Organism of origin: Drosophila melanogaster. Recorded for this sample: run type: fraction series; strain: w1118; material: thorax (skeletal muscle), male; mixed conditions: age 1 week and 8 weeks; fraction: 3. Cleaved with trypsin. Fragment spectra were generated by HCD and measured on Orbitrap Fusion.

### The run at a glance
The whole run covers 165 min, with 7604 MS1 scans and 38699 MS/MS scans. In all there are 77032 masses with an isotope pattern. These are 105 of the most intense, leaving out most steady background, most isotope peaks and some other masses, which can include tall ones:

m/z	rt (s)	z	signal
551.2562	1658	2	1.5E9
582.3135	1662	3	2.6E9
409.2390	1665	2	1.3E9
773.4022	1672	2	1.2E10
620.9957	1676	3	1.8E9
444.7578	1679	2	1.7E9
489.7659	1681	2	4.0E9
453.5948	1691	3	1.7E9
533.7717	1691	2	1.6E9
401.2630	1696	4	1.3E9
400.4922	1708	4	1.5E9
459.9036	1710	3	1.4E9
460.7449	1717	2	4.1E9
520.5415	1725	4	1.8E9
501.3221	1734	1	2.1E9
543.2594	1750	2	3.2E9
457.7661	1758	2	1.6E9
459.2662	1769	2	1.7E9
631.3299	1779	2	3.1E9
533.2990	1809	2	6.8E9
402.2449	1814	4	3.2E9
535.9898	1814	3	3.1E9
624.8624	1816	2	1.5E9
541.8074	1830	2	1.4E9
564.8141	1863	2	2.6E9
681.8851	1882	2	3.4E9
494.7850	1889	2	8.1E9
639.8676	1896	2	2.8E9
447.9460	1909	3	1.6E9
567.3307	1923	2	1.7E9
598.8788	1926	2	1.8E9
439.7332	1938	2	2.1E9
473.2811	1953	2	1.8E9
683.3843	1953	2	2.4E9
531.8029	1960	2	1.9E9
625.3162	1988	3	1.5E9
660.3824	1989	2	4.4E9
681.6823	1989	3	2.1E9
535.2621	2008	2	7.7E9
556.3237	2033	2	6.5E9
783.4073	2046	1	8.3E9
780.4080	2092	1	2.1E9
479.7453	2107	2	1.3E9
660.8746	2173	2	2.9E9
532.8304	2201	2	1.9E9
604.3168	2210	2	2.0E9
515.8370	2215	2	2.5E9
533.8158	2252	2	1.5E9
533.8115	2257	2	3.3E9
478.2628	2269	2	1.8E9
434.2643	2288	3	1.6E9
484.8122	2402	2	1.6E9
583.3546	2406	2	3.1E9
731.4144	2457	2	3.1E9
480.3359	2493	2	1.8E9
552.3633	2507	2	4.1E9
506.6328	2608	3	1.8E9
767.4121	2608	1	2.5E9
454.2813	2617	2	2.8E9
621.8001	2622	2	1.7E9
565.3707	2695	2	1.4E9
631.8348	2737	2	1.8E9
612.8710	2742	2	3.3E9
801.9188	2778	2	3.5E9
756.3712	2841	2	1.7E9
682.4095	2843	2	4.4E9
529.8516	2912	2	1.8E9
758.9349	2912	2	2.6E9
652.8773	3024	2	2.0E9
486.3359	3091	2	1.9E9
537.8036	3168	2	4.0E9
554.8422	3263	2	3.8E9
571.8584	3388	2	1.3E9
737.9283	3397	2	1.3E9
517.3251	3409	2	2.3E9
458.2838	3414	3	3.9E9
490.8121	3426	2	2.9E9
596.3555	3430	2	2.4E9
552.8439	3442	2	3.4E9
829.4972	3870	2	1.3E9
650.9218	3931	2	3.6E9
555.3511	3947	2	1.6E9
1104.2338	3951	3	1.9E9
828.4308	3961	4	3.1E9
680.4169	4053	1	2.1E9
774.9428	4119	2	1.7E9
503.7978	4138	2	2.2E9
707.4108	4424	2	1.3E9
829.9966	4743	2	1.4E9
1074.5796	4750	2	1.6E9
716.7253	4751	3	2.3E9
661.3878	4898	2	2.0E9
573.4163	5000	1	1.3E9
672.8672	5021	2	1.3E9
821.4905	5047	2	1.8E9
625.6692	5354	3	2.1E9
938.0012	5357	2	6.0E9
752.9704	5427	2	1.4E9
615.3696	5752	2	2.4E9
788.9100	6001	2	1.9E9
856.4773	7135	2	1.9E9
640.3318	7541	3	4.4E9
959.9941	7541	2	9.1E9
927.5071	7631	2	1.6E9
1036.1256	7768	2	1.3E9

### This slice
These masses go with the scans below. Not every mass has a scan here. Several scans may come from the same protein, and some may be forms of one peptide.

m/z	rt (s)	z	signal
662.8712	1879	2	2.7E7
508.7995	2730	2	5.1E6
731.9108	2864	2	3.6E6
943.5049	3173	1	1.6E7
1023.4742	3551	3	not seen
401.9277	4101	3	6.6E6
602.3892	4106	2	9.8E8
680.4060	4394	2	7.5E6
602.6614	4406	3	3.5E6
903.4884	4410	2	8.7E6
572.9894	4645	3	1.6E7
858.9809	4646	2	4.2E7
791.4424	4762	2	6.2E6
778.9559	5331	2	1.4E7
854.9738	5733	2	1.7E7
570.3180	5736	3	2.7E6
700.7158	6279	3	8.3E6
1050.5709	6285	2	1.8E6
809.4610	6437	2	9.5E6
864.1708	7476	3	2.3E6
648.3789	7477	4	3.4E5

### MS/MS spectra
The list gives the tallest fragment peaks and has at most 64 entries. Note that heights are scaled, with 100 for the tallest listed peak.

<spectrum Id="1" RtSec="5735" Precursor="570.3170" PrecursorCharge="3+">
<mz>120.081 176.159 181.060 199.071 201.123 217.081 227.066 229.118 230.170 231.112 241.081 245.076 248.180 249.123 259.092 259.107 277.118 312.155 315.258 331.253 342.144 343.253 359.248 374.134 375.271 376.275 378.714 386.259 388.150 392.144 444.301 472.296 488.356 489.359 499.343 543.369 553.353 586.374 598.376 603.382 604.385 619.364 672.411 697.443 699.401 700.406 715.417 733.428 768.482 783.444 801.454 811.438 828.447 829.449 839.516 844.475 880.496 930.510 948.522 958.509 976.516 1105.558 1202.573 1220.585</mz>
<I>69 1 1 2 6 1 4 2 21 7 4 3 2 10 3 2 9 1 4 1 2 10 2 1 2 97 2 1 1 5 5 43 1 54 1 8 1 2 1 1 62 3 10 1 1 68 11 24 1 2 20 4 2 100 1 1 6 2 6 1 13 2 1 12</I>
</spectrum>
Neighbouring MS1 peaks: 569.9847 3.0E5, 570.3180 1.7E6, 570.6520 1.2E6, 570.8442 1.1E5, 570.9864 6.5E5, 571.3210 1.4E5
Peak identities: 376.28 y1 +K[+229.1629]; 489.36 y2 +I; 604.39 y3 +D; 733.43 y4 +E; 880.50 y5 +F; 343.25 b1 +[+229.1629]-L; 472.30 b2 +E; 700.41 b4 +VE; 829.45 b5 +E; 976.52 b6 +F; 1105.56 b7 +E; 1220.59 b8 +D; 359.25 y1-NH3; 586.37 y3-H2O; 715.42 y4-H2O; 553.35 b3-H2O; 811.44 b5-H2O; 958.51 b6-H2O; 1202.57 b8-H2O; 315.26 a1; 444.30 a2; 543.37 a3; 672.41 a4; 801.45 a5; 948.52 a6; 201.12 internal EV-CO; 217.08 internal ED-CO; 227.07 internal ED-H2O; 229.12 internal EV; 241.08 internal EE-H2O; 245.08 internal ED; 249.12 internal EF-CO; 259.09 internal EE; 259.11 internal EF-H2O; 277.12 internal EF; 374.13 internal FED-H2O; 392.14 internal FED; 120.08 imm(F); 230.17 cleaved tag
Candidate: [+229.1629]-LEVEEFEDIK[+229.1629]
Chance of being right: 99%

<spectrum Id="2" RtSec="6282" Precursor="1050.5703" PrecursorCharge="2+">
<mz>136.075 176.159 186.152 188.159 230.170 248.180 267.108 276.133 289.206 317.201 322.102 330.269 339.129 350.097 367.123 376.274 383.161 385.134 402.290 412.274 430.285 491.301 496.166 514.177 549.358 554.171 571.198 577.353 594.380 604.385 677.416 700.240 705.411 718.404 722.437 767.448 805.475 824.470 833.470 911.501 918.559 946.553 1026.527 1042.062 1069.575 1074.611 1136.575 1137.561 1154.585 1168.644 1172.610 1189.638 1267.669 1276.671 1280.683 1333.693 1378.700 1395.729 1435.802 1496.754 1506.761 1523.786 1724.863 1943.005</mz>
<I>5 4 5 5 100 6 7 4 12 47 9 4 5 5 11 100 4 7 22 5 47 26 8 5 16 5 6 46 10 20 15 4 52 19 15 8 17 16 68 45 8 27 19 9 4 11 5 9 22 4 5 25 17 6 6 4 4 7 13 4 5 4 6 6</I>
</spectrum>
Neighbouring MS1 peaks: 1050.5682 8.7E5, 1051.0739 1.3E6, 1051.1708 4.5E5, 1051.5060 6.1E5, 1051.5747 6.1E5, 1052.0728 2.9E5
Peak identities: 376.27 y1 +K[+229.1629]; 491.30 y2 +D; 604.39 y3 +L; 767.45 y4 +Y; 824.47 y5 +G; 911.50 y6 +S; 1026.53 y7 +D; 1154.59 y8 +Q; 1267.67 y9 +I; 1395.73 y10 +Q; 1523.79 y11 +Q; 317.20 b1 +[+229.1629]-S; 430.29 b2 +L; 577.35 b3 +F; 705.41 b4 +Q; 833.47 b5 +Q; 946.55 b6 +I; 1074.61 b7 +Q; 1189.64 b8 +D; 1276.67 b9 +S; 1333.69 b10 +G; 1496.75 b11 +Y; 1724.86 b13 +LD; 1136.58 y8-H2O; 1137.56 y8-NH3; 1378.70 y10-NH3; 1506.76 y11-NH3; 412.27 b2-H2O; 1172.61 b8-NH3; 289.21 a1; 402.29 a2; 549.36 a3; 677.42 a4; 805.48 a5; 918.56 a6; 1042.06 precursor-NH3²⁺; 276.13 internal FQ; 136.08 imm(Y); 230.17 cleaved tag
Candidate: [+229.1629]-SLFQQIQDSGYLDK[+229.1629]
Chance of being right: 99%

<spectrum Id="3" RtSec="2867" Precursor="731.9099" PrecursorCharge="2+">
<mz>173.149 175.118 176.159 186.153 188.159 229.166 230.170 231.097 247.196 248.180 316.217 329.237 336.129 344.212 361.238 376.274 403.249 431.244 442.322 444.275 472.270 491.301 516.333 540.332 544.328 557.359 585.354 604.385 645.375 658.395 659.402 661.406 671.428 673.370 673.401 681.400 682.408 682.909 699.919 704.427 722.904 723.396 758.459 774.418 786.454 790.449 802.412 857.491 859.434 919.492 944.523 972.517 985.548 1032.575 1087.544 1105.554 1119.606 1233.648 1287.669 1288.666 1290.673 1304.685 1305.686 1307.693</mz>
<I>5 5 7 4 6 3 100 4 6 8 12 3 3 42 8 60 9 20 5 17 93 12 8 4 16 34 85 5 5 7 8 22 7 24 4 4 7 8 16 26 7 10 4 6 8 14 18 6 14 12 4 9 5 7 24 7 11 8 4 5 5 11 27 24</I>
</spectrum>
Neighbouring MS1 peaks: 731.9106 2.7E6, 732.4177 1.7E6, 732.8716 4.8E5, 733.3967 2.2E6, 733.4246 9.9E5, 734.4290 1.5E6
Peak identities: 376.27 y1 +K[+229.1629]; 491.30 y2 +D; 604.39 y3 +L; 661.41 y4 +G; 790.45 y5 +E; 919.49 y6 +E; 1032.58 y7 +L; 1119.61 y8 +S; 344.21 b1 +[+229.1629]-N; 431.24 b2 +S; 544.33 b3 +L; 673.37 b4 +E; 802.41 b5 +E; 859.43 b6 +G; 972.52 b7 +L; 1087.54 b8 +D; 316.22 a1; 403.25 a2; 516.33 a3; 645.38 a4; 774.42 a5; 944.52 a7; 722.90 precursor-H2O²⁺; 723.40 precursor-NH3²⁺; 230.17 cleaved tag
Candidate: [+229.1629]-NSLEEGLDK[+229.1629]
Chance of being right: 99%

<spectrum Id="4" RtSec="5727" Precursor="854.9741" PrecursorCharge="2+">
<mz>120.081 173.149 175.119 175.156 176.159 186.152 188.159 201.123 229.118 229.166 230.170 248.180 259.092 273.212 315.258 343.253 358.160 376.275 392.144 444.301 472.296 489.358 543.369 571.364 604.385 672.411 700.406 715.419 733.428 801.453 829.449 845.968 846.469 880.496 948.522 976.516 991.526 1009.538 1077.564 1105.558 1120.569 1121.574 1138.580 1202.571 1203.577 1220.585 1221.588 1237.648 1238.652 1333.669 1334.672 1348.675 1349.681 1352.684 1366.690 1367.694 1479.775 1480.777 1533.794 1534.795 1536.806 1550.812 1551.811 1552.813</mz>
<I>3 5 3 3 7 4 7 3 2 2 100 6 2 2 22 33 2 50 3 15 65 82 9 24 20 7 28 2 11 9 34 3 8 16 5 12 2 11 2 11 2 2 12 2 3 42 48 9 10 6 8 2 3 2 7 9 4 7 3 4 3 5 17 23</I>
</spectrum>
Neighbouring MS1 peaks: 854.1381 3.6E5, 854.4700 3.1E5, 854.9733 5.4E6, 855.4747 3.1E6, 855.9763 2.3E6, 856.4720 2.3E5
The same neutral mass as scan 1, at another charge and at about the same time. Recurring here: that scan's b6, b7, b8, y1, y2, y3, y4 and y5.
Peak identities: 376.28 y1 +K[+229.1629]; 489.36 y2 +I; 604.39 y3 +D; 733.43 y4 +E; 880.50 y5 +F; 1009.54 y6 +E; 1138.58 y7 +E; 1237.65 y8 +V; 1366.69 y9 +E; 343.25 b1 +[+229.1629]-L; 472.30 b2 +E; 571.36 b3 +V; 700.41 b4 +E; 829.45 b5 +E; 976.52 b6 +F; 1105.56 b7 +E; 1220.59 b8 +D; 1333.67 b9 +I; 715.42 y4-H2O; 991.53 y6-H2O; 1120.57 y7-H2O; 1348.68 y9-H2O; 1202.57 b8-H2O; 315.26 a1; 444.30 a2; 543.37 a3; 672.41 a4; 801.45 a5; 948.52 a6; 1077.56 a7; 845.97 precursor-H2O²⁺; 201.12 internal EV-CO; 229.12 internal EV; 259.09 internal EE; 358.16 internal EVE; 392.14 internal FED; 120.08 imm(F); 230.17 cleaved tag; 1121.57 y7-H2O M+1; 1203.58 b8-H2O M+1; 1221.59 b8 M+1; 1238.65 y8 M+1; 1334.67 b9 M+1; 1349.68 y9-H2O M+1; 1367.69 y9 M+1
Candidate: [+229.1629]-LEVEEFEDIK[+229.1629]
Chance of being right: 99%

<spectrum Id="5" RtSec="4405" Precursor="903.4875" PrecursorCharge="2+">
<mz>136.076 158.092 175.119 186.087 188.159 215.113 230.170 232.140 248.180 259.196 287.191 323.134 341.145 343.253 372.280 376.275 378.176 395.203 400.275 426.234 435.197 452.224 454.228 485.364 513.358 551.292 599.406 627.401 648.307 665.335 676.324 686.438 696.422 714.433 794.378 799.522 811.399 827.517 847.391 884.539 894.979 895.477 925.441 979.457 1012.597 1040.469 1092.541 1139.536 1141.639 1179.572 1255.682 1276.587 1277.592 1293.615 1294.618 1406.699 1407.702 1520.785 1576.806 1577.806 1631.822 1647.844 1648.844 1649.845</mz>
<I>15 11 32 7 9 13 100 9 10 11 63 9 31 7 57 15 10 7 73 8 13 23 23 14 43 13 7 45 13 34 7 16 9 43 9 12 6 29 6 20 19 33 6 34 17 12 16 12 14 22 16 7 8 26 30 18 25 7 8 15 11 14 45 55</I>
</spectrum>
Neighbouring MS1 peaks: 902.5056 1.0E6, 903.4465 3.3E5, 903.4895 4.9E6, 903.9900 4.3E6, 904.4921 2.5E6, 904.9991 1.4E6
Peak identities: 175.12 y1 +R; 232.14 y2 +G; 395.20 y3 +Y; 452.22 y4 +G; 551.29 y5 +V; 665.34 y6 +N; 794.38 y7 +E; 979.46 y9 +GQ; 1092.54 y10 +L; 1179.57 y11 +S; 1293.62 y12 +N; 1406.70 y13 +L; 287.19 b1 +[+229.1629]-G; 400.28 b2 +L; 513.36 b3 +L; 627.40 b4 +N; 714.43 b5 +S; 827.52 b6 +L; 884.54 b7 +G; 1012.60 b8 +Q; 1141.64 b9 +E; 1255.68 b10 +N; 158.09 y1-NH3; 215.11 y2-NH3; 378.18 y3-NH3; 435.20 y4-NH3; 648.31 y6-NH3; 1276.59 y12-NH3; 696.42 b5-H2O; 259.20 a1; 372.28 a2; 485.36 a3; 599.41 a4; 686.44 a5; 799.52 a6; 894.98 precursor-NH3²⁺; 186.09 internal GQ; 136.08 imm(Y); 230.17 cleaved tag; 895.48 precursor-NH3²⁺ M+1; 1277.59 y12-NH3 M+1; 1294.62 y12 M+1; 1407.70 y13 M+1
Candidate: [+229.1629]-GLLNSLGQENVGYGR
Chance of being right: 99%

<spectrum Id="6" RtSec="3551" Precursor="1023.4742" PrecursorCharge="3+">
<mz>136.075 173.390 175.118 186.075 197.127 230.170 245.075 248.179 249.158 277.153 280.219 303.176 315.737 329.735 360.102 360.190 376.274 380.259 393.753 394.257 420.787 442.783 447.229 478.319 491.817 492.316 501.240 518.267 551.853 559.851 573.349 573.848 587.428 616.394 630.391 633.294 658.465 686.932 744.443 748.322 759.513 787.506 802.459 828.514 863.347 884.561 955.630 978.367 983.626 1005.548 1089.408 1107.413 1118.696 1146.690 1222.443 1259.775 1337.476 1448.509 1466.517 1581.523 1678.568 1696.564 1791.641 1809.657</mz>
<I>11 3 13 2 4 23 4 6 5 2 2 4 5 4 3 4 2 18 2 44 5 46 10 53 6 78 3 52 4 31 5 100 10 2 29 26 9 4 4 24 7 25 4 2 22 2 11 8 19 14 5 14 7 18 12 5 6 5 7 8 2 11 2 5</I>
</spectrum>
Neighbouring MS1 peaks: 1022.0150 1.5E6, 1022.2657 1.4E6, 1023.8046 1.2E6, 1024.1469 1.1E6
Peak identities: 175.12 y1 +R; 303.18 y2 +Q; 447.23 y4 +GS; 518.27 y5 +A; 633.29 y6 +D; 748.32 y7 +D; 863.35 y8 +D; 978.37 y9 +D; 1107.41 y10 +E; 1222.44 y11 +D; 1337.48 y12 +D; 1466.52 y13 +E; 1581.52 y14 +D; 1696.56 y15 +D; 1809.66 y16 +I; 587.43 b1 +[+229.1629]-K[+229.1629]; 658.47 b2 +A; 329.74 b2²⁺; 787.51 b3 +E; 394.26 b3²⁺; 884.56 b4 +P; 442.78 b4²⁺; 983.63 b5 +V; 492.32 b5²⁺; 1146.69 b6 +Y; 573.85 b6²⁺; 1259.78 b7 +I; 630.39 b7²⁺; 686.93 b8²⁺ +I; 744.44 b9²⁺ +D; 501.24 y5-NH3; 1089.41 y10-H2O; 1448.51 y13-H2O; 1678.57 y15-H2O; 1791.64 y16-H2O; 759.51 a3; 955.63 a5; 1118.70 a6; 197.13 internal PV; 245.08 internal DE; 249.16 internal YI-CO; 277.15 internal YI; 360.10 internal DDE; 360.19 internal PVY; 136.08 imm(Y); 230.17 cleaved tag
Candidate: [+229.1629]-K[+229.1629]AEPVYIIDDEDDEDDDDAGSQR
Chance of being right: 99%

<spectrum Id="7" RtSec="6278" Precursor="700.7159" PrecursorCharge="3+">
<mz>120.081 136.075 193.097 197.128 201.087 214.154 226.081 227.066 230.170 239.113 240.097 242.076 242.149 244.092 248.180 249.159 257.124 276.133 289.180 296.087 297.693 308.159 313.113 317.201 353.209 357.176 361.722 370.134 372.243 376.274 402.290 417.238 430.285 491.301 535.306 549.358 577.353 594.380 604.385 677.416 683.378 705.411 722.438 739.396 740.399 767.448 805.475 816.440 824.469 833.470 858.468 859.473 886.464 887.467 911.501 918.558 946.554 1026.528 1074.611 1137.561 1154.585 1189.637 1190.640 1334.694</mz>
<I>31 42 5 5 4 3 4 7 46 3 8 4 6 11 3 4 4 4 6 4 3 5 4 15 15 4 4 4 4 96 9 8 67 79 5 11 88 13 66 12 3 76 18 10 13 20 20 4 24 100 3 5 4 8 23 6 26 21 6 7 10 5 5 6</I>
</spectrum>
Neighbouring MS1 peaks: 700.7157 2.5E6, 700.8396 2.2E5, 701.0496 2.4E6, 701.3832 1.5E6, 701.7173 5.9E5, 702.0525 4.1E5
Same neutral mass as scan 2, in a different charge state and at about the same time. The peaks in common include scan 2's y1, y2, y3, y4, y5, y6, y7 and y8.
Peak identities: 376.27 y1 +K[+229.1629]; 491.30 y2 +D; 604.39 y3 +L; 767.45 y4 +Y; 824.47 y5 +G; 911.50 y6 +S; 1026.53 y7 +D; 1154.59 y8 +Q; 317.20 b1 +[+229.1629]-S; 430.29 b2 +L; 577.35 b3 +F; 705.41 b4 +Q; 833.47 b5 +Q; 946.55 b6 +I; 1074.61 b7 +Q; 1189.64 b8 +D; 1137.56 y8-NH3; 816.44 b5-NH3; 402.29 a2; 549.36 a3; 677.42 a4; 805.48 a5; 918.56 a6; 214.15 internal QI-CO; 242.15 internal QI; 244.09 internal QD; 257.12 internal QQ; 276.13 internal FQ; 357.18 internal IQD; 120.08 imm(F); 136.08 imm(Y); 230.17 cleaved tag; 1190.64 b8 M+1
Candidate: [+229.1629]-SLFQQIQDSGYLDK[+229.1629]
Chance of being right: 99%

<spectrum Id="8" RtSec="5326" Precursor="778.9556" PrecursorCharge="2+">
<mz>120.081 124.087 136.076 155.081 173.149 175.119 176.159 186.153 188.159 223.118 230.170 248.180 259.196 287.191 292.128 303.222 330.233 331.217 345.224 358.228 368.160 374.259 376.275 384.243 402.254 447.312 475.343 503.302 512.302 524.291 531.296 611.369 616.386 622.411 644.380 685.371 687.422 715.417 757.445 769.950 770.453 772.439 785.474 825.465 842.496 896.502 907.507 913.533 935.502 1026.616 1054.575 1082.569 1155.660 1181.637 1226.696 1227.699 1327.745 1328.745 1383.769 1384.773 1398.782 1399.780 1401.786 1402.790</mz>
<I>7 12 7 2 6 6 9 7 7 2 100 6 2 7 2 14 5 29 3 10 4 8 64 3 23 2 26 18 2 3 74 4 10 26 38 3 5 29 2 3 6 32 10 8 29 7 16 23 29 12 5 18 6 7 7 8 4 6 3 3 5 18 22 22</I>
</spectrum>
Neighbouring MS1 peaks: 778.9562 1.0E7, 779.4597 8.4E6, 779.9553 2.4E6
Peak identities: 376.28 y1 +K[+229.1629]; 475.34 y2 +V; 622.41 y3 +F; 785.47 y4 +Y; 842.50 y5 +G; 913.53 y6 +A; 1026.62 y7 +L; 1155.66 y8 +E; 1226.70 y9 +A; 331.22 b1 +[+229.1629]-T; 402.25 b2 +A; 531.30 b3 +E; 644.38 b4 +L; 715.42 b5 +A; 772.44 b6 +G; 935.50 b7 +Y; 1082.57 b8 +F; 1181.64 b9 +V; 825.47 y5-NH3; 896.50 y6-NH3; 384.24 b2-H2O; 303.22 a1; 374.26 a2; 503.30 a3; 616.39 a4; 687.42 a5; 907.51 a7; 1054.58 a8; 769.95 precursor-H2O²⁺; 292.13 internal AGY; 368.16 internal GYF; 120.08 imm(F); 136.08 imm(Y); 230.17 cleaved tag; 1227.70 y9 M+1
Candidate: [+229.1629]-TAELAGYFVK[+229.1629]
Chance of being right: 99%

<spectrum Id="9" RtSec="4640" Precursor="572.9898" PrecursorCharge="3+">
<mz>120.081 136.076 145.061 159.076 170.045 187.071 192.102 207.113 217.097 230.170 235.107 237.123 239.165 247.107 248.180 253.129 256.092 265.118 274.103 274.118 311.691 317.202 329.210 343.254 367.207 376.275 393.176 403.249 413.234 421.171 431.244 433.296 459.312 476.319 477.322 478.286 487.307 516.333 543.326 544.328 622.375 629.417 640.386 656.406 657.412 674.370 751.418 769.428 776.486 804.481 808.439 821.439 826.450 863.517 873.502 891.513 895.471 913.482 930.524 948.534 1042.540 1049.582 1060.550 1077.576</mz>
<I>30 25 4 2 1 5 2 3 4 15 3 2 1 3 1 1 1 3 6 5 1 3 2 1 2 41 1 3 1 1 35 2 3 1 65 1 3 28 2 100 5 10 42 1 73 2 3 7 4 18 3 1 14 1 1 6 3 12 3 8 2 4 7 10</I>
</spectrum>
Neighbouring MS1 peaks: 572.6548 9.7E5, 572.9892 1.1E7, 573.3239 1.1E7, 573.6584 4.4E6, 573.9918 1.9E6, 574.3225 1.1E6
Peak identities: 376.28 y1 +K[+229.1629]; 477.32 y2 +T; 239.17 y2²⁺; 640.39 y3 +Y; 769.43 y4 +E; 826.45 y5 +G; 913.48 y6 +S; 1060.55 y7 +F; 317.20 b1 +[+229.1629]-S; 431.24 b2 +N; 544.33 b3 +L; 657.41 b4 +I; 804.48 b5 +F; 891.51 b6 +S; 948.53 b7 +G; 1077.58 b8 +E; 459.31 y2-H2O; 622.38 y3-H2O; 311.69 y3-H2O²⁺; 751.42 y4-H2O; 808.44 y5-H2O; 895.47 y6-H2O; 1042.54 y7-H2O; 413.23 b2-H2O; 873.50 b6-H2O; 930.52 b7-H2O; 403.25 a2; 516.33 a3; 629.42 a4; 776.49 a5; 863.52 a6; 1049.58 a8; 145.06 internal SG; 159.08 internal GE-CO; 187.07 internal GE; 207.11 internal FS-CO; 217.10 internal FS-H2O; 235.11 internal FS; 237.12 internal YT-CO; 247.11 internal YT-H2O; 256.09 internal SGE-H2O; 265.12 internal YT; 274.10 internal SGE; 421.17 internal FSGE; 120.08 imm(F); 136.08 imm(Y); 230.17 cleaved tag
Candidate: [+229.1629]-SNLIFSGEYTK[+229.1629]
Chance of being right: 99%

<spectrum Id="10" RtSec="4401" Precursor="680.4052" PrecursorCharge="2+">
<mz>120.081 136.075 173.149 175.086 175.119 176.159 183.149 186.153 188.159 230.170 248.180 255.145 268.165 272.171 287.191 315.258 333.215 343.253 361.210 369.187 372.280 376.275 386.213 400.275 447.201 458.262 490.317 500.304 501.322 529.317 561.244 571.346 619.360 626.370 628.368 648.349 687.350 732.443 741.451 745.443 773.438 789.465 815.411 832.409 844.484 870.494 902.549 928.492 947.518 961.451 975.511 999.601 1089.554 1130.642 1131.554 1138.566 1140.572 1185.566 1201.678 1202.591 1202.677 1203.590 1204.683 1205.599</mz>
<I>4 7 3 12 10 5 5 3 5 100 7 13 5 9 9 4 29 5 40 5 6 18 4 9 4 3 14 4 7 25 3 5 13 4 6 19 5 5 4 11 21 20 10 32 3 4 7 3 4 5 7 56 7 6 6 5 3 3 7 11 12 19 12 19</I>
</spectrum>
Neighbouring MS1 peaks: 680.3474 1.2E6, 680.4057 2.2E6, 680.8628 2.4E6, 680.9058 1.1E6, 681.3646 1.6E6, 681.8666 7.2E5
Peak identities: 376.28 y1 +K[+229.1629]; 490.32 y2 +N; 619.36 y3 +E; 732.44 y4 +L; 789.47 y5 +G; 902.55 y6 +L; 999.60 y7 +P; 500.30 y7²⁺; 361.21 b1 +[+229.1629]-M; 458.26 b2 +P; 571.35 b3 +L; 628.37 b4 +G; 741.45 b5 +L; 870.49 b6 +E; 333.22 a1; 268.17 internal PLG; 230.17 cleaved tag
Candidate: [+229.1629]-MPLGLENK[+229.1629]
Chance of being right: 99%

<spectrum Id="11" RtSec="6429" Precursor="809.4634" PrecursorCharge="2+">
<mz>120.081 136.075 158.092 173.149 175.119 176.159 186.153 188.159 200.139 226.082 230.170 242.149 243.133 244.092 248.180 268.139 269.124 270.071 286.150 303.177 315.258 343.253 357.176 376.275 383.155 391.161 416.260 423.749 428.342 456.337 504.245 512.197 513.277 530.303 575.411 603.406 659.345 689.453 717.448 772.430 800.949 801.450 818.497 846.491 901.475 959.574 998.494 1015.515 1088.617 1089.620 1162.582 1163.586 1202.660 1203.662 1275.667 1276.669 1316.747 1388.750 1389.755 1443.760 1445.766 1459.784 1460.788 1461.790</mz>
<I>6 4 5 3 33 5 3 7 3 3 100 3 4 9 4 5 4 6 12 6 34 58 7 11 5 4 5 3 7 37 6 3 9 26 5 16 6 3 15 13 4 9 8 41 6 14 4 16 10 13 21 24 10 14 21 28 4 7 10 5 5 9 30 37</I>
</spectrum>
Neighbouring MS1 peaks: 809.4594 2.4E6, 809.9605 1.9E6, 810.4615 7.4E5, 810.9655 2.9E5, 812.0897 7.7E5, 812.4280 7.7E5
Peak identities: 175.12 y1 +R; 303.18 y2 +Q; 416.26 y3 +I; 530.30 y4 +N; 659.35 y5 +E; 772.43 y6 +I; 901.48 y7 +E; 1015.52 y8 +N; 1162.58 y9 +F; 1275.67 y10 +L; 343.25 b1 +[+229.1629]-L; 456.34 b2 +L; 603.41 b3 +F; 717.45 b4 +N; 846.49 b5 +E; 959.57 b6 +I; 1088.62 b7 +E; 1202.66 b8 +N; 158.09 y1-NH3; 286.15 y2-NH3; 513.28 y4-NH3; 998.49 y8-NH3; 315.26 a1; 428.34 a2; 575.41 a3; 689.45 a4; 818.50 a5; 800.95 precursor-NH3²⁺; 226.08 internal NE-H2O; 242.15 internal IQ; 243.13 internal EI; 244.09 internal NE; 357.18 internal NEI; 391.16 internal FNE; 504.25 internal LFNE; 120.08 imm(F); 230.17 cleaved tag; 1089.62 b7 M+1; 1163.59 y9 M+1; 1276.67 y10 M+1
Candidate: [+229.1629]-LLFNEIENIQR
Chance of being right: 99%

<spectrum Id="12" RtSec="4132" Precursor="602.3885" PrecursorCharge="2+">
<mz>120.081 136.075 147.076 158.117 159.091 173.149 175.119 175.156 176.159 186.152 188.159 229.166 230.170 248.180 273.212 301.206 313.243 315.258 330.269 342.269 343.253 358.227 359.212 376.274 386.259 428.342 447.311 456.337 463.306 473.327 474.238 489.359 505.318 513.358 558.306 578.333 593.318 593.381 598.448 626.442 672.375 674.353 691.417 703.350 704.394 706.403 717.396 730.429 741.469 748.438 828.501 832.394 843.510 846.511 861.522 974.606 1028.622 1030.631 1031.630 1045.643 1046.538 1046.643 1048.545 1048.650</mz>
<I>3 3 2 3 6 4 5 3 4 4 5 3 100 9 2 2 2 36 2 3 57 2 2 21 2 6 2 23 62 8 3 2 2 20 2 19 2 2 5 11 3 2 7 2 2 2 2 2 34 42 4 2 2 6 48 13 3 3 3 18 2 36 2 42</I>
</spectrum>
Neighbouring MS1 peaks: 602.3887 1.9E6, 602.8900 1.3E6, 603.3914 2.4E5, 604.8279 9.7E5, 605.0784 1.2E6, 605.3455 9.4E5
Peak identities: 376.27 y1 +K[+229.1629]; 463.31 y2 +S; 578.33 y3 +D; 691.42 y4 +I; 748.44 y5 +G; 861.52 y6 +I; 343.25 b1 +[+229.1629]-I; 456.34 b2 +I; 513.36 b3 +G; 626.44 b4 +I; 741.47 b5 +D; 828.50 b6 +S; 730.43 y5-H2O; 843.51 y6-H2O; 315.26 a1; 428.34 a2; 598.45 a4; 593.38 precursor-H2O²⁺; 230.17 cleaved tag
Candidate: [+229.1629]-IIGIDSK[+229.1629]
Chance of being right: 75%
Alternative assignments: [+229.1629]-LIGIDSK[+229.1629] (confidence 10%); [+229.1629]-LIGLDSK[+229.1629] (confidence 10%)
Mass alone cannot separate the I and L versions.

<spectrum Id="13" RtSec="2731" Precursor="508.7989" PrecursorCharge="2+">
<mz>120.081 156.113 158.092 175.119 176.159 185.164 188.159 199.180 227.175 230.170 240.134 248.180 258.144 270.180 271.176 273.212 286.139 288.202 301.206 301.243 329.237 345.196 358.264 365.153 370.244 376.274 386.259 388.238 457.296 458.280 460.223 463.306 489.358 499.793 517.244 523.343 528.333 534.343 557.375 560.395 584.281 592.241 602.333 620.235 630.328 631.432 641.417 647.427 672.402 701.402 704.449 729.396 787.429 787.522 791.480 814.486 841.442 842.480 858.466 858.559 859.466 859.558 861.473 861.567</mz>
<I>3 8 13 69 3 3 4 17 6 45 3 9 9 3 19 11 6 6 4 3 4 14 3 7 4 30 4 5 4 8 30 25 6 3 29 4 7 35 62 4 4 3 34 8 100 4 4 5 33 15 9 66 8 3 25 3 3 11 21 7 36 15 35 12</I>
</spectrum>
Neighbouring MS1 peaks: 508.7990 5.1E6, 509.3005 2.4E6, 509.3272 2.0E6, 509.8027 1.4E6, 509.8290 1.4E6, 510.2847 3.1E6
Peak identities: 175.12 y1 +R; 288.20 y2 +L; 557.38 y5 +GLV; 672.40 y6 +D; 345.20 b1 +[+229.1629]-D; 460.22 b2 +D; 517.24 b3 +G; 630.33 b4 +L; 729.40 b5 +V; 842.48 b6 +L; 158.09 y1-NH3; 271.18 y2-NH3; 370.24 y3-NH3; 602.33 a4; 701.40 a5; 814.49 a6; 499.79 precursor-H2O²⁺; 270.18 internal GLV; 286.14 internal DGL; 230.17 cleaved tag
Candidate: [+229.1629]-DDGLVLR
Chance of being right: 90%

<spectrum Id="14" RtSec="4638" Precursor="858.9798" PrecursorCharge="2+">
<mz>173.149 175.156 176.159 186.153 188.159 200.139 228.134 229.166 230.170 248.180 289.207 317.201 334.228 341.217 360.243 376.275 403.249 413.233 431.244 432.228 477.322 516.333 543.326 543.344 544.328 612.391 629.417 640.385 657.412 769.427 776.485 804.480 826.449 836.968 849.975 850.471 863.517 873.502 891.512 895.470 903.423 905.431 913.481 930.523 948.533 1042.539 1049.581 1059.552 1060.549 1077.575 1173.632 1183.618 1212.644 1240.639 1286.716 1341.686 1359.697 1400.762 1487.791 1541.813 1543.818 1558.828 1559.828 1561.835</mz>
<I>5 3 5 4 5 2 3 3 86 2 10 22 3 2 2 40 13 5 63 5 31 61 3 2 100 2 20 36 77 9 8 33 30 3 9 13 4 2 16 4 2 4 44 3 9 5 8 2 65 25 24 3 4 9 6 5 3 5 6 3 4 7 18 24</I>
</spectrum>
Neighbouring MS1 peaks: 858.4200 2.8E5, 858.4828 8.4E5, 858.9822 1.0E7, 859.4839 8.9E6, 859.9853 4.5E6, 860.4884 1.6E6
Same neutral mass as scan 9, in a different charge state and at about the same time. Shared peaks include scan 9's b8, y1, y2, y3, y4, y5, y6 and y7.
Peak identities: 376.28 y1 +K[+229.1629]; 477.32 y2 +T; 640.39 y3 +Y; 769.43 y4 +E; 826.45 y5 +G; 913.48 y6 +S; 1060.55 y7 +F; 1173.63 y8 +I; 1286.72 y9 +L; 1400.76 y10 +N; 317.20 b1 +[+229.1629]-S; 431.24 b2 +N; 544.33 b3 +L; 657.41 b4 +I; 804.48 b5 +F; 891.51 b6 +S; 948.53 b7 +G; 1077.58 b8 +E; 1240.64 b9 +Y; 1341.69 b10 +T; 895.47 y6-H2O; 1042.54 y7-H2O; 413.23 b2-H2O; 873.50 b6-H2O; 930.52 b7-H2O; 289.21 a1; 403.25 a2; 516.33 a3; 629.42 a4; 776.49 a5; 863.52 a6; 1049.58 a8; 1212.64 a9; 849.98 precursor-H2O²⁺; 850.47 precursor-NH3²⁺; 200.14 internal NL-CO; 228.13 internal NL; 341.22 internal NLI; 230.17 cleaved tag
Candidate: [+229.1629]-SNLIFSGEYTK[+229.1629]
Chance of being right: 99%

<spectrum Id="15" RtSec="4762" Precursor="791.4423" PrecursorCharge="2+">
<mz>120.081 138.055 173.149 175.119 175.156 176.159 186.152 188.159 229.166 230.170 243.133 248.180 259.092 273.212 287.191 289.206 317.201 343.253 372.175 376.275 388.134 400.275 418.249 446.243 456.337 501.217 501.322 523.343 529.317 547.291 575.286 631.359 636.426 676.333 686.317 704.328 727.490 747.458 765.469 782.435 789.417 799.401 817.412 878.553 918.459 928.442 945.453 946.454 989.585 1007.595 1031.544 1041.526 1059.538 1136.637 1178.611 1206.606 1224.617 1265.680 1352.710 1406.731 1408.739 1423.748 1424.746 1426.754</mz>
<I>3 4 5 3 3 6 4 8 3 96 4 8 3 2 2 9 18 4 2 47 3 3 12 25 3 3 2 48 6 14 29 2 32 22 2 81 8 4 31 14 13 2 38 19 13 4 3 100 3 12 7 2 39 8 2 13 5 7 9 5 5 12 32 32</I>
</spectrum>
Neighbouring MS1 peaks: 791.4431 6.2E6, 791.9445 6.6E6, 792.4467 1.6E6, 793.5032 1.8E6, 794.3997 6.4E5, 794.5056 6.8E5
Peak identities: 376.28 y1 +K[+229.1629]; 523.34 y2 +F; 636.43 y3 +I; 765.47 y4 +E; 878.55 y5 +I; 1007.60 y6 +E; 1136.64 y7 +E; 1265.68 y8 +E; 317.20 b1 +[+229.1629]-S; 446.24 b2 +E; 575.29 b3 +E; 704.33 b4 +E; 817.41 b5 +I; 946.45 b6 +E; 1059.54 b7 +I; 1206.61 b8 +F; 747.46 y4-H2O; 989.59 y6-H2O; 686.32 b4-H2O; 799.40 b5-H2O; 928.44 b6-H2O; 1041.53 b7-H2O; 289.21 a1; 418.25 a2; 547.29 a3; 676.33 a4; 789.42 a5; 918.46 a6; 1031.54 a7; 1178.61 a8; 782.44 precursor-H2O²⁺; 243.13 internal EI; 259.09 internal EE; 372.18 internal EEI; 388.13 internal EEE; 501.22 internal EEEI; 120.08 imm(F); 230.17 cleaved tag
Candidate: [+229.1629]-SEEEIEIFK[+229.1629]
Chance of being right: 99%

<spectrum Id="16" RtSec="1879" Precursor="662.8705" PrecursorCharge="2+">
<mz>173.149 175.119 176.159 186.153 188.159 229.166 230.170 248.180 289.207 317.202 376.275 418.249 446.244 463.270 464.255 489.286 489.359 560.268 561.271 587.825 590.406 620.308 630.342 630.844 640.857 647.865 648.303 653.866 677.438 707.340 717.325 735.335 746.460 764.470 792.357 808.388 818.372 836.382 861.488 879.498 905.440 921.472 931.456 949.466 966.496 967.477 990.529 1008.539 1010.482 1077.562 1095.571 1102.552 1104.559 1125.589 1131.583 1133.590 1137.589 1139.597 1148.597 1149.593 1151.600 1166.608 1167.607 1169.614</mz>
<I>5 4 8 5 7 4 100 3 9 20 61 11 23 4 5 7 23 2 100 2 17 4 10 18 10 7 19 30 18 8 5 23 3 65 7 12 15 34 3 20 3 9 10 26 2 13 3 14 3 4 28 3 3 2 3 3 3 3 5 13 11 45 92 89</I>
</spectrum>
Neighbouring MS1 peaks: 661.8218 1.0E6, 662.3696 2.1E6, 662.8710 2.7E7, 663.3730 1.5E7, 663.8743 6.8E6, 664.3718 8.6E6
Peak identities: 376.28 y1 +K[+229.1629]; 489.36 y2 +L; 590.41 y3 +T; 677.44 y4 +S; 764.47 y5 +S; 879.50 y6 +D; 1008.54 y7 +E; 317.20 b1 +[+229.1629]-S; 446.24 b2 +E; 561.27 b3 +D; 648.30 b4 +S; 735.34 b5 +S; 836.38 b6 +T; 949.47 b7 +L; 746.46 y5-H2O; 861.49 y6-H2O; 990.53 y7-H2O; 717.33 b5-H2O; 818.37 b6-H2O; 931.46 b7-H2O; 289.21 a1; 418.25 a2; 620.31 a4; 707.34 a5; 808.39 a6; 921.47 a7; 653.87 precursor-H2O²⁺; 230.17 cleaved tag
Candidate: [+229.1629]-SEDSSTLK[+229.1629]
Chance of being right: 99%

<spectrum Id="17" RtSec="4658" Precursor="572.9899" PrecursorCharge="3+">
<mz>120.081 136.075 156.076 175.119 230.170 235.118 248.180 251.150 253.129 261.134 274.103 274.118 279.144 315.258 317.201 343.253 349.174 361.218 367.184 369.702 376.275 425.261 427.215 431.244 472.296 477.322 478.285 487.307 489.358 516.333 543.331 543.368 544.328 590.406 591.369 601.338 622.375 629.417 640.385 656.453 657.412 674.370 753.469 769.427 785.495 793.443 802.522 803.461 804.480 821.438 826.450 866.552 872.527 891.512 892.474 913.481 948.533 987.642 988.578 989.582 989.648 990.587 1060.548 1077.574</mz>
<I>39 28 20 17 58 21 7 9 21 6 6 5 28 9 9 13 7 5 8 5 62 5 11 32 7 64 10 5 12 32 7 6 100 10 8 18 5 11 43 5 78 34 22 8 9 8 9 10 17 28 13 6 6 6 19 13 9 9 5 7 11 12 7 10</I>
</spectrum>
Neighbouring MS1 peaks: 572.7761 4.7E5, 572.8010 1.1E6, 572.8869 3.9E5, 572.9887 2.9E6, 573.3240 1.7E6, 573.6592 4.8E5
Same precursor as scan 9 and at about the same time. Recurring here: scan 9's b8, y1, y2, y3, y4, y5, y6 and y7.
Peak identities: 376.28 y1 +K[+229.1629]; 477.32 y2 +T; 640.39 y3 +Y; 769.43 y4 +E; 826.45 y5 +G; 913.48 y6 +S; 1060.55 y7 +F; 317.20 b1 +[+229.1629]-S; 431.24 b2 +N; 544.33 b3 +L; 657.41 b4 +I; 804.48 b5 +F; 891.51 b6 +S; 948.53 b7 +G; 1077.57 b8 +E; 622.38 y3-H2O; 516.33 a3; 629.42 a4; 274.10 internal SGE; 120.08 imm(F); 136.08 imm(Y); 230.17 cleaved tag
Candidate: [+229.1629]-SNLIFSGEYTK[+229.1629]
Chance of being right: 99%

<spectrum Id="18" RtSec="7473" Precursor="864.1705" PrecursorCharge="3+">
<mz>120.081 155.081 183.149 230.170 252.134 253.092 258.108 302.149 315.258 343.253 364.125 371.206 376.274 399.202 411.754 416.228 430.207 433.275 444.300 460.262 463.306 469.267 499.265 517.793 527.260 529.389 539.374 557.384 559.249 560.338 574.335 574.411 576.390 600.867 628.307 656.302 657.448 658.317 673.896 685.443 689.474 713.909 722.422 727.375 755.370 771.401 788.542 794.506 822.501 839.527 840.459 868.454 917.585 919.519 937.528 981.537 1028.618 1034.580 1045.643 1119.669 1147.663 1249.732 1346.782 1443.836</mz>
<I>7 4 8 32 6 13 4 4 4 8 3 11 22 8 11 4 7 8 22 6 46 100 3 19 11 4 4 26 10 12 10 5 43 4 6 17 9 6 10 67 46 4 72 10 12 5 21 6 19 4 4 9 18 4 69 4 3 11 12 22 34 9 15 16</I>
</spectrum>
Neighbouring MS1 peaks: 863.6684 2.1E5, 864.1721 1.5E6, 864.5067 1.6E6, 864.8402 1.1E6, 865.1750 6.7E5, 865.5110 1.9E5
Peak identities: 376.27 y1 +K[+229.1629]; 463.31 y2 +S; 576.39 y3 +L; 689.47 y4 +L; 788.54 y5 +V; 917.59 y6 +E; 1045.64 y7 +Q; 1249.73 y9 +GF; 1346.78 y10 +P; 673.90 y10²⁺; 1443.84 y11 +P; 722.42 y11²⁺; 343.25 b1 +[+229.1629]-L; 444.30 b2 +T; 557.38 b3 +I; 685.44 b4 +Q; 822.50 b5 +H; 411.75 b5²⁺; 937.53 b6 +D; 469.27 b6²⁺; 1034.58 b7 +P; 517.79 b7²⁺; 1147.66 b8 +L; 574.34 b8²⁺; 1028.62 y7-NH3; 713.91 y11-NH3²⁺; 539.37 b3-H2O; 919.52 b6-H2O; 460.26 b6-H2O²⁺; 315.26 a1; 529.39 a3; 657.45 a4; 794.51 a5; 1119.67 a8; 155.08 internal PG; 252.13 internal PPG; 253.09 internal HD; 258.11 internal QE; 302.15 internal PGF; 399.20 internal PPGF; 430.21 internal PGFQ; 527.26 internal PPGFQ; 559.25 internal PGFQE; 656.30 internal PPGFQE; 658.32 internal PGFQEV; 120.08 imm(F); 230.17 cleaved tag
Candidate: [+229.1629]-LTIQHDPLPPGFQEVLLSK[+229.1629]
Chance of being right: 99%

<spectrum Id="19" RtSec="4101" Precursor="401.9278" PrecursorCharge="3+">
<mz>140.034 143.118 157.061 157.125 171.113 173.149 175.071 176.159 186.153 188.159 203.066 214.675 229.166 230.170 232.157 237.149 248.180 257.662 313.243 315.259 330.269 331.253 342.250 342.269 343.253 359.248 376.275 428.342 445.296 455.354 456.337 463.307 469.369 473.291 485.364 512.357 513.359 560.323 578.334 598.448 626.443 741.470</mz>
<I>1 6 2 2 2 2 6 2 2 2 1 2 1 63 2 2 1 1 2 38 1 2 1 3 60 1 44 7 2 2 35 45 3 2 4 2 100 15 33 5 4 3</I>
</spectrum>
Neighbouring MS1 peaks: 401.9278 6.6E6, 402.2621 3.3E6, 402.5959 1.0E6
Peak identities: 376.28 y1 +K[+229.1629]; 463.31 y2 +S; 232.16 y2²⁺; 578.33 y3 +D; 343.25 b1 +[+229.1629]-I; 456.34 b2 +I; 513.36 b3 +G; 626.44 b4 +I; 741.47 b5 +D; 359.25 y1-NH3; 445.30 y2-H2O; 560.32 y3-H2O; 315.26 a1; 428.34 a2; 485.36 a3; 598.45 a4; 143.12 internal IG-CO; 171.11 internal IG; 175.07 internal DS-CO; 203.07 internal DS; 230.17 cleaved tag
Candidate: [+229.1629]-IIGIDSK[+229.1629]
Chance of being right: 70%
Alternative assignments: [+229.1629]-LIGIDSK[+229.1629] (confidence 10%); [+229.1629]-LIGLDSK[+229.1629] (confidence 10%)
Mass alone cannot separate the I and L versions.

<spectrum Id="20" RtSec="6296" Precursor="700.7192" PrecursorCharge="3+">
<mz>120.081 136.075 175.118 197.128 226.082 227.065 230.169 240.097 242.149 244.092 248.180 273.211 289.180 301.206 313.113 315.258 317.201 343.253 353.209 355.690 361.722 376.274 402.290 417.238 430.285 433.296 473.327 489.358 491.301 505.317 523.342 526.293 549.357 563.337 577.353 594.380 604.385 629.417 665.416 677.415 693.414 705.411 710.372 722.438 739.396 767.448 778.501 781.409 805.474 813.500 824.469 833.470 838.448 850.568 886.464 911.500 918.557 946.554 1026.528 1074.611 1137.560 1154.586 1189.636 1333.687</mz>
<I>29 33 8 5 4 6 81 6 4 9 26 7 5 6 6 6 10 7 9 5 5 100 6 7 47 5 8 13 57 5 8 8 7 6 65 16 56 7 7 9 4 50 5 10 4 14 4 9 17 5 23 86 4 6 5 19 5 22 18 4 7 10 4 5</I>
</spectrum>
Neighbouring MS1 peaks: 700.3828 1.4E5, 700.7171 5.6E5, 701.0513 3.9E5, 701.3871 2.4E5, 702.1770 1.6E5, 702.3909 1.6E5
The same neutral mass as scan 2, at another charge and at about the same time. Shared peaks include that scan's y1, y2, y3, y4, y5, y6, y7 and y8.
Peak identities: 376.27 y1 +K[+229.1629]; 491.30 y2 +D; 604.39 y3 +L; 767.45 y4 +Y; 824.47 y5 +G; 911.50 y6 +S; 1026.53 y7 +D; 1154.59 y8 +Q; 317.20 b1 +[+229.1629]-S; 430.29 b2 +L; 577.35 b3 +F; 705.41 b4 +Q; 833.47 b5 +Q; 946.55 b6 +I; 1074.61 b7 +Q; 1189.64 b8 +D; 1333.69 b10 +SG; 1137.56 y8-NH3; 402.29 a2; 549.36 a3; 677.42 a4; 805.47 a5; 918.56 a6; 242.15 internal QI; 244.09 internal QD; 120.08 imm(F); 136.08 imm(Y); 230.17 cleaved tag
Candidate: [+229.1629]-SLFQQIQDSGYLDK[+229.1629]
Chance of being right: 99%

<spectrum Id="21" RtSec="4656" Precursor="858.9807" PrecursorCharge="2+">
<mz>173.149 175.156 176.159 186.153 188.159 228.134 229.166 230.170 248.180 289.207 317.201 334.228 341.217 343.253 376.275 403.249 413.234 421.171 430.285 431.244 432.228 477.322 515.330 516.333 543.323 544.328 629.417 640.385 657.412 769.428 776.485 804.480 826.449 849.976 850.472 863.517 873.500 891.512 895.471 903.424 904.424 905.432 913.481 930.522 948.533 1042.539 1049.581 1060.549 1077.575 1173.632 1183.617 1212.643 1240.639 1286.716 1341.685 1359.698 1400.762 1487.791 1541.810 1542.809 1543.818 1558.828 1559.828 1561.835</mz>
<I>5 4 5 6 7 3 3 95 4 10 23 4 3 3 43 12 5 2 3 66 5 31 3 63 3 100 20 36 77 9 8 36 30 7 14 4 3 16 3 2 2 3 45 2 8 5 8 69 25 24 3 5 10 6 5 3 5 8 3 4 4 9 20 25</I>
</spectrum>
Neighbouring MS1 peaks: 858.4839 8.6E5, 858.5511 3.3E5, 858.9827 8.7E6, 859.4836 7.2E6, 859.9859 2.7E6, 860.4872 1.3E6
Same neutral mass as scan 9, in a different charge state and at about the same time. Shared peaks include scan 9's b8, y1, y2, y3, y4, y5, y6 and y7.
Peak identities: 376.28 y1 +K[+229.1629]; 477.32 y2 +T; 640.39 y3 +Y; 769.43 y4 +E; 826.45 y5 +G; 913.48 y6 +S; 1060.55 y7 +F; 1173.63 y8 +I; 1286.72 y9 +L; 1400.76 y10 +N; 317.20 b1 +[+229.1629]-S; 431.24 b2 +N; 544.33 b3 +L; 657.41 b4 +I; 804.48 b5 +F; 891.51 b6 +S; 948.53 b7 +G; 1077.58 b8 +E; 1240.64 b9 +Y; 1341.69 b10 +T; 895.47 y6-H2O; 1042.54 y7-H2O; 413.23 b2-H2O; 873.50 b6-H2O; 930.52 b7-H2O; 289.21 a1; 403.25 a2; 516.33 a3; 629.42 a4; 776.49 a5; 863.52 a6; 1049.58 a8; 1212.64 a9; 849.98 precursor-H2O²⁺; 850.47 precursor-NH3²⁺; 228.13 internal NL; 341.22 internal NLI; 421.17 internal FSGE; 230.17 cleaved tag
Candidate: [+229.1629]-SNLIFSGEYTK[+229.1629]
Chance of being right: 99%

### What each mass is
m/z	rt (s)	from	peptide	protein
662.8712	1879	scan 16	[+229.1629]-SEDSSTLK[+229.1629]	blo
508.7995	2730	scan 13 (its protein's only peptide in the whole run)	[+229.1629]-DDGLVLR	Rab3-GEF (rests on one peptide)
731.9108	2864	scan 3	[+229.1629]-NSLEEGLDK[+229.1629]	Capr
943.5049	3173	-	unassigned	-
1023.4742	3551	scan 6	[+229.1629]-K[+229.1629]AEPVYIIDDEDDEDDDDAGSQR	scrib-RH
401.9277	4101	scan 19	[+229.1629]-IIGIDSK[+229.1629] (I or L uncertain)	Lmpt
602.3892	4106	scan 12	[+229.1629]-IIGIDSK[+229.1629] (I or L uncertain)	Lmpt
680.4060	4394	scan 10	[+229.1629]-MPLGLENK[+229.1629]	Capr
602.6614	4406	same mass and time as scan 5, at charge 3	[+229.1629]-GLLNSLGQENVGYGR	blo
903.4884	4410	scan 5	[+229.1629]-GLLNSLGQENVGYGR	blo
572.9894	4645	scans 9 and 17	[+229.1629]-SNLIFSGEYTK[+229.1629]	Lmpt
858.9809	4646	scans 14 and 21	[+229.1629]-SNLIFSGEYTK[+229.1629]	Lmpt
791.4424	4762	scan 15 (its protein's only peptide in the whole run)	[+229.1629]-SEEEIEIFK[+229.1629]	brm (rests on one peptide)
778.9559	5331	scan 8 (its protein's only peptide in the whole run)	[+229.1629]-TAELAGYFVK[+229.1629]	EMC1 (rests on one peptide)
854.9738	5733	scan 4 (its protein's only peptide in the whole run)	[+229.1629]-LEVEEFEDIK[+229.1629]	Set (rests on one peptide)
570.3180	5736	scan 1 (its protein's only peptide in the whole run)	[+229.1629]-LEVEEFEDIK[+229.1629]	Set (rests on one peptide)
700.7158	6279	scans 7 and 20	[+229.1629]-SLFQQIQDSGYLDK[+229.1629]	Capr
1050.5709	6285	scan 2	[+229.1629]-SLFQQIQDSGYLDK[+229.1629]	Capr
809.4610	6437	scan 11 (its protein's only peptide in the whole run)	[+229.1629]-LLFNEIENIQR	arm (rests on one peptide)
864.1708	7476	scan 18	[+229.1629]-LTIQHDPLPPGFQEVLLSK[+229.1629]	scrib-RH
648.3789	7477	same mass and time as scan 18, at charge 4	[+229.1629]-LTIQHDPLPPGFQEVLLSK[+229.1629]	scrib-RH

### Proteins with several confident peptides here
- Scans 2, 3, 7, 10 and 20: 3 peptides of Caprin homolog (Capr, Q9I7D3). These scans cover residues 293-306, 355-363 and 953-960 of its 961 residues.
- Scans 5 and 16: 2 peptides of Bloated, isoform D (blo, B7YZT7). These scans cover residues 740-747 and 1093-1107 of its 1269 residues.
- Scans 6 and 18: 2 peptides of MIP24161p (scrib-RH, E0R963). These scans cover residues 597-615 and 1011-1033 of its 1142 residues.
- Scans 9, 12, 14, 17, 19 and 21: 2 peptides of Limpet, isoform J (Lmpt, M9MRX0). These scans cover residues 692-702 and 754-760 of its 989 residues.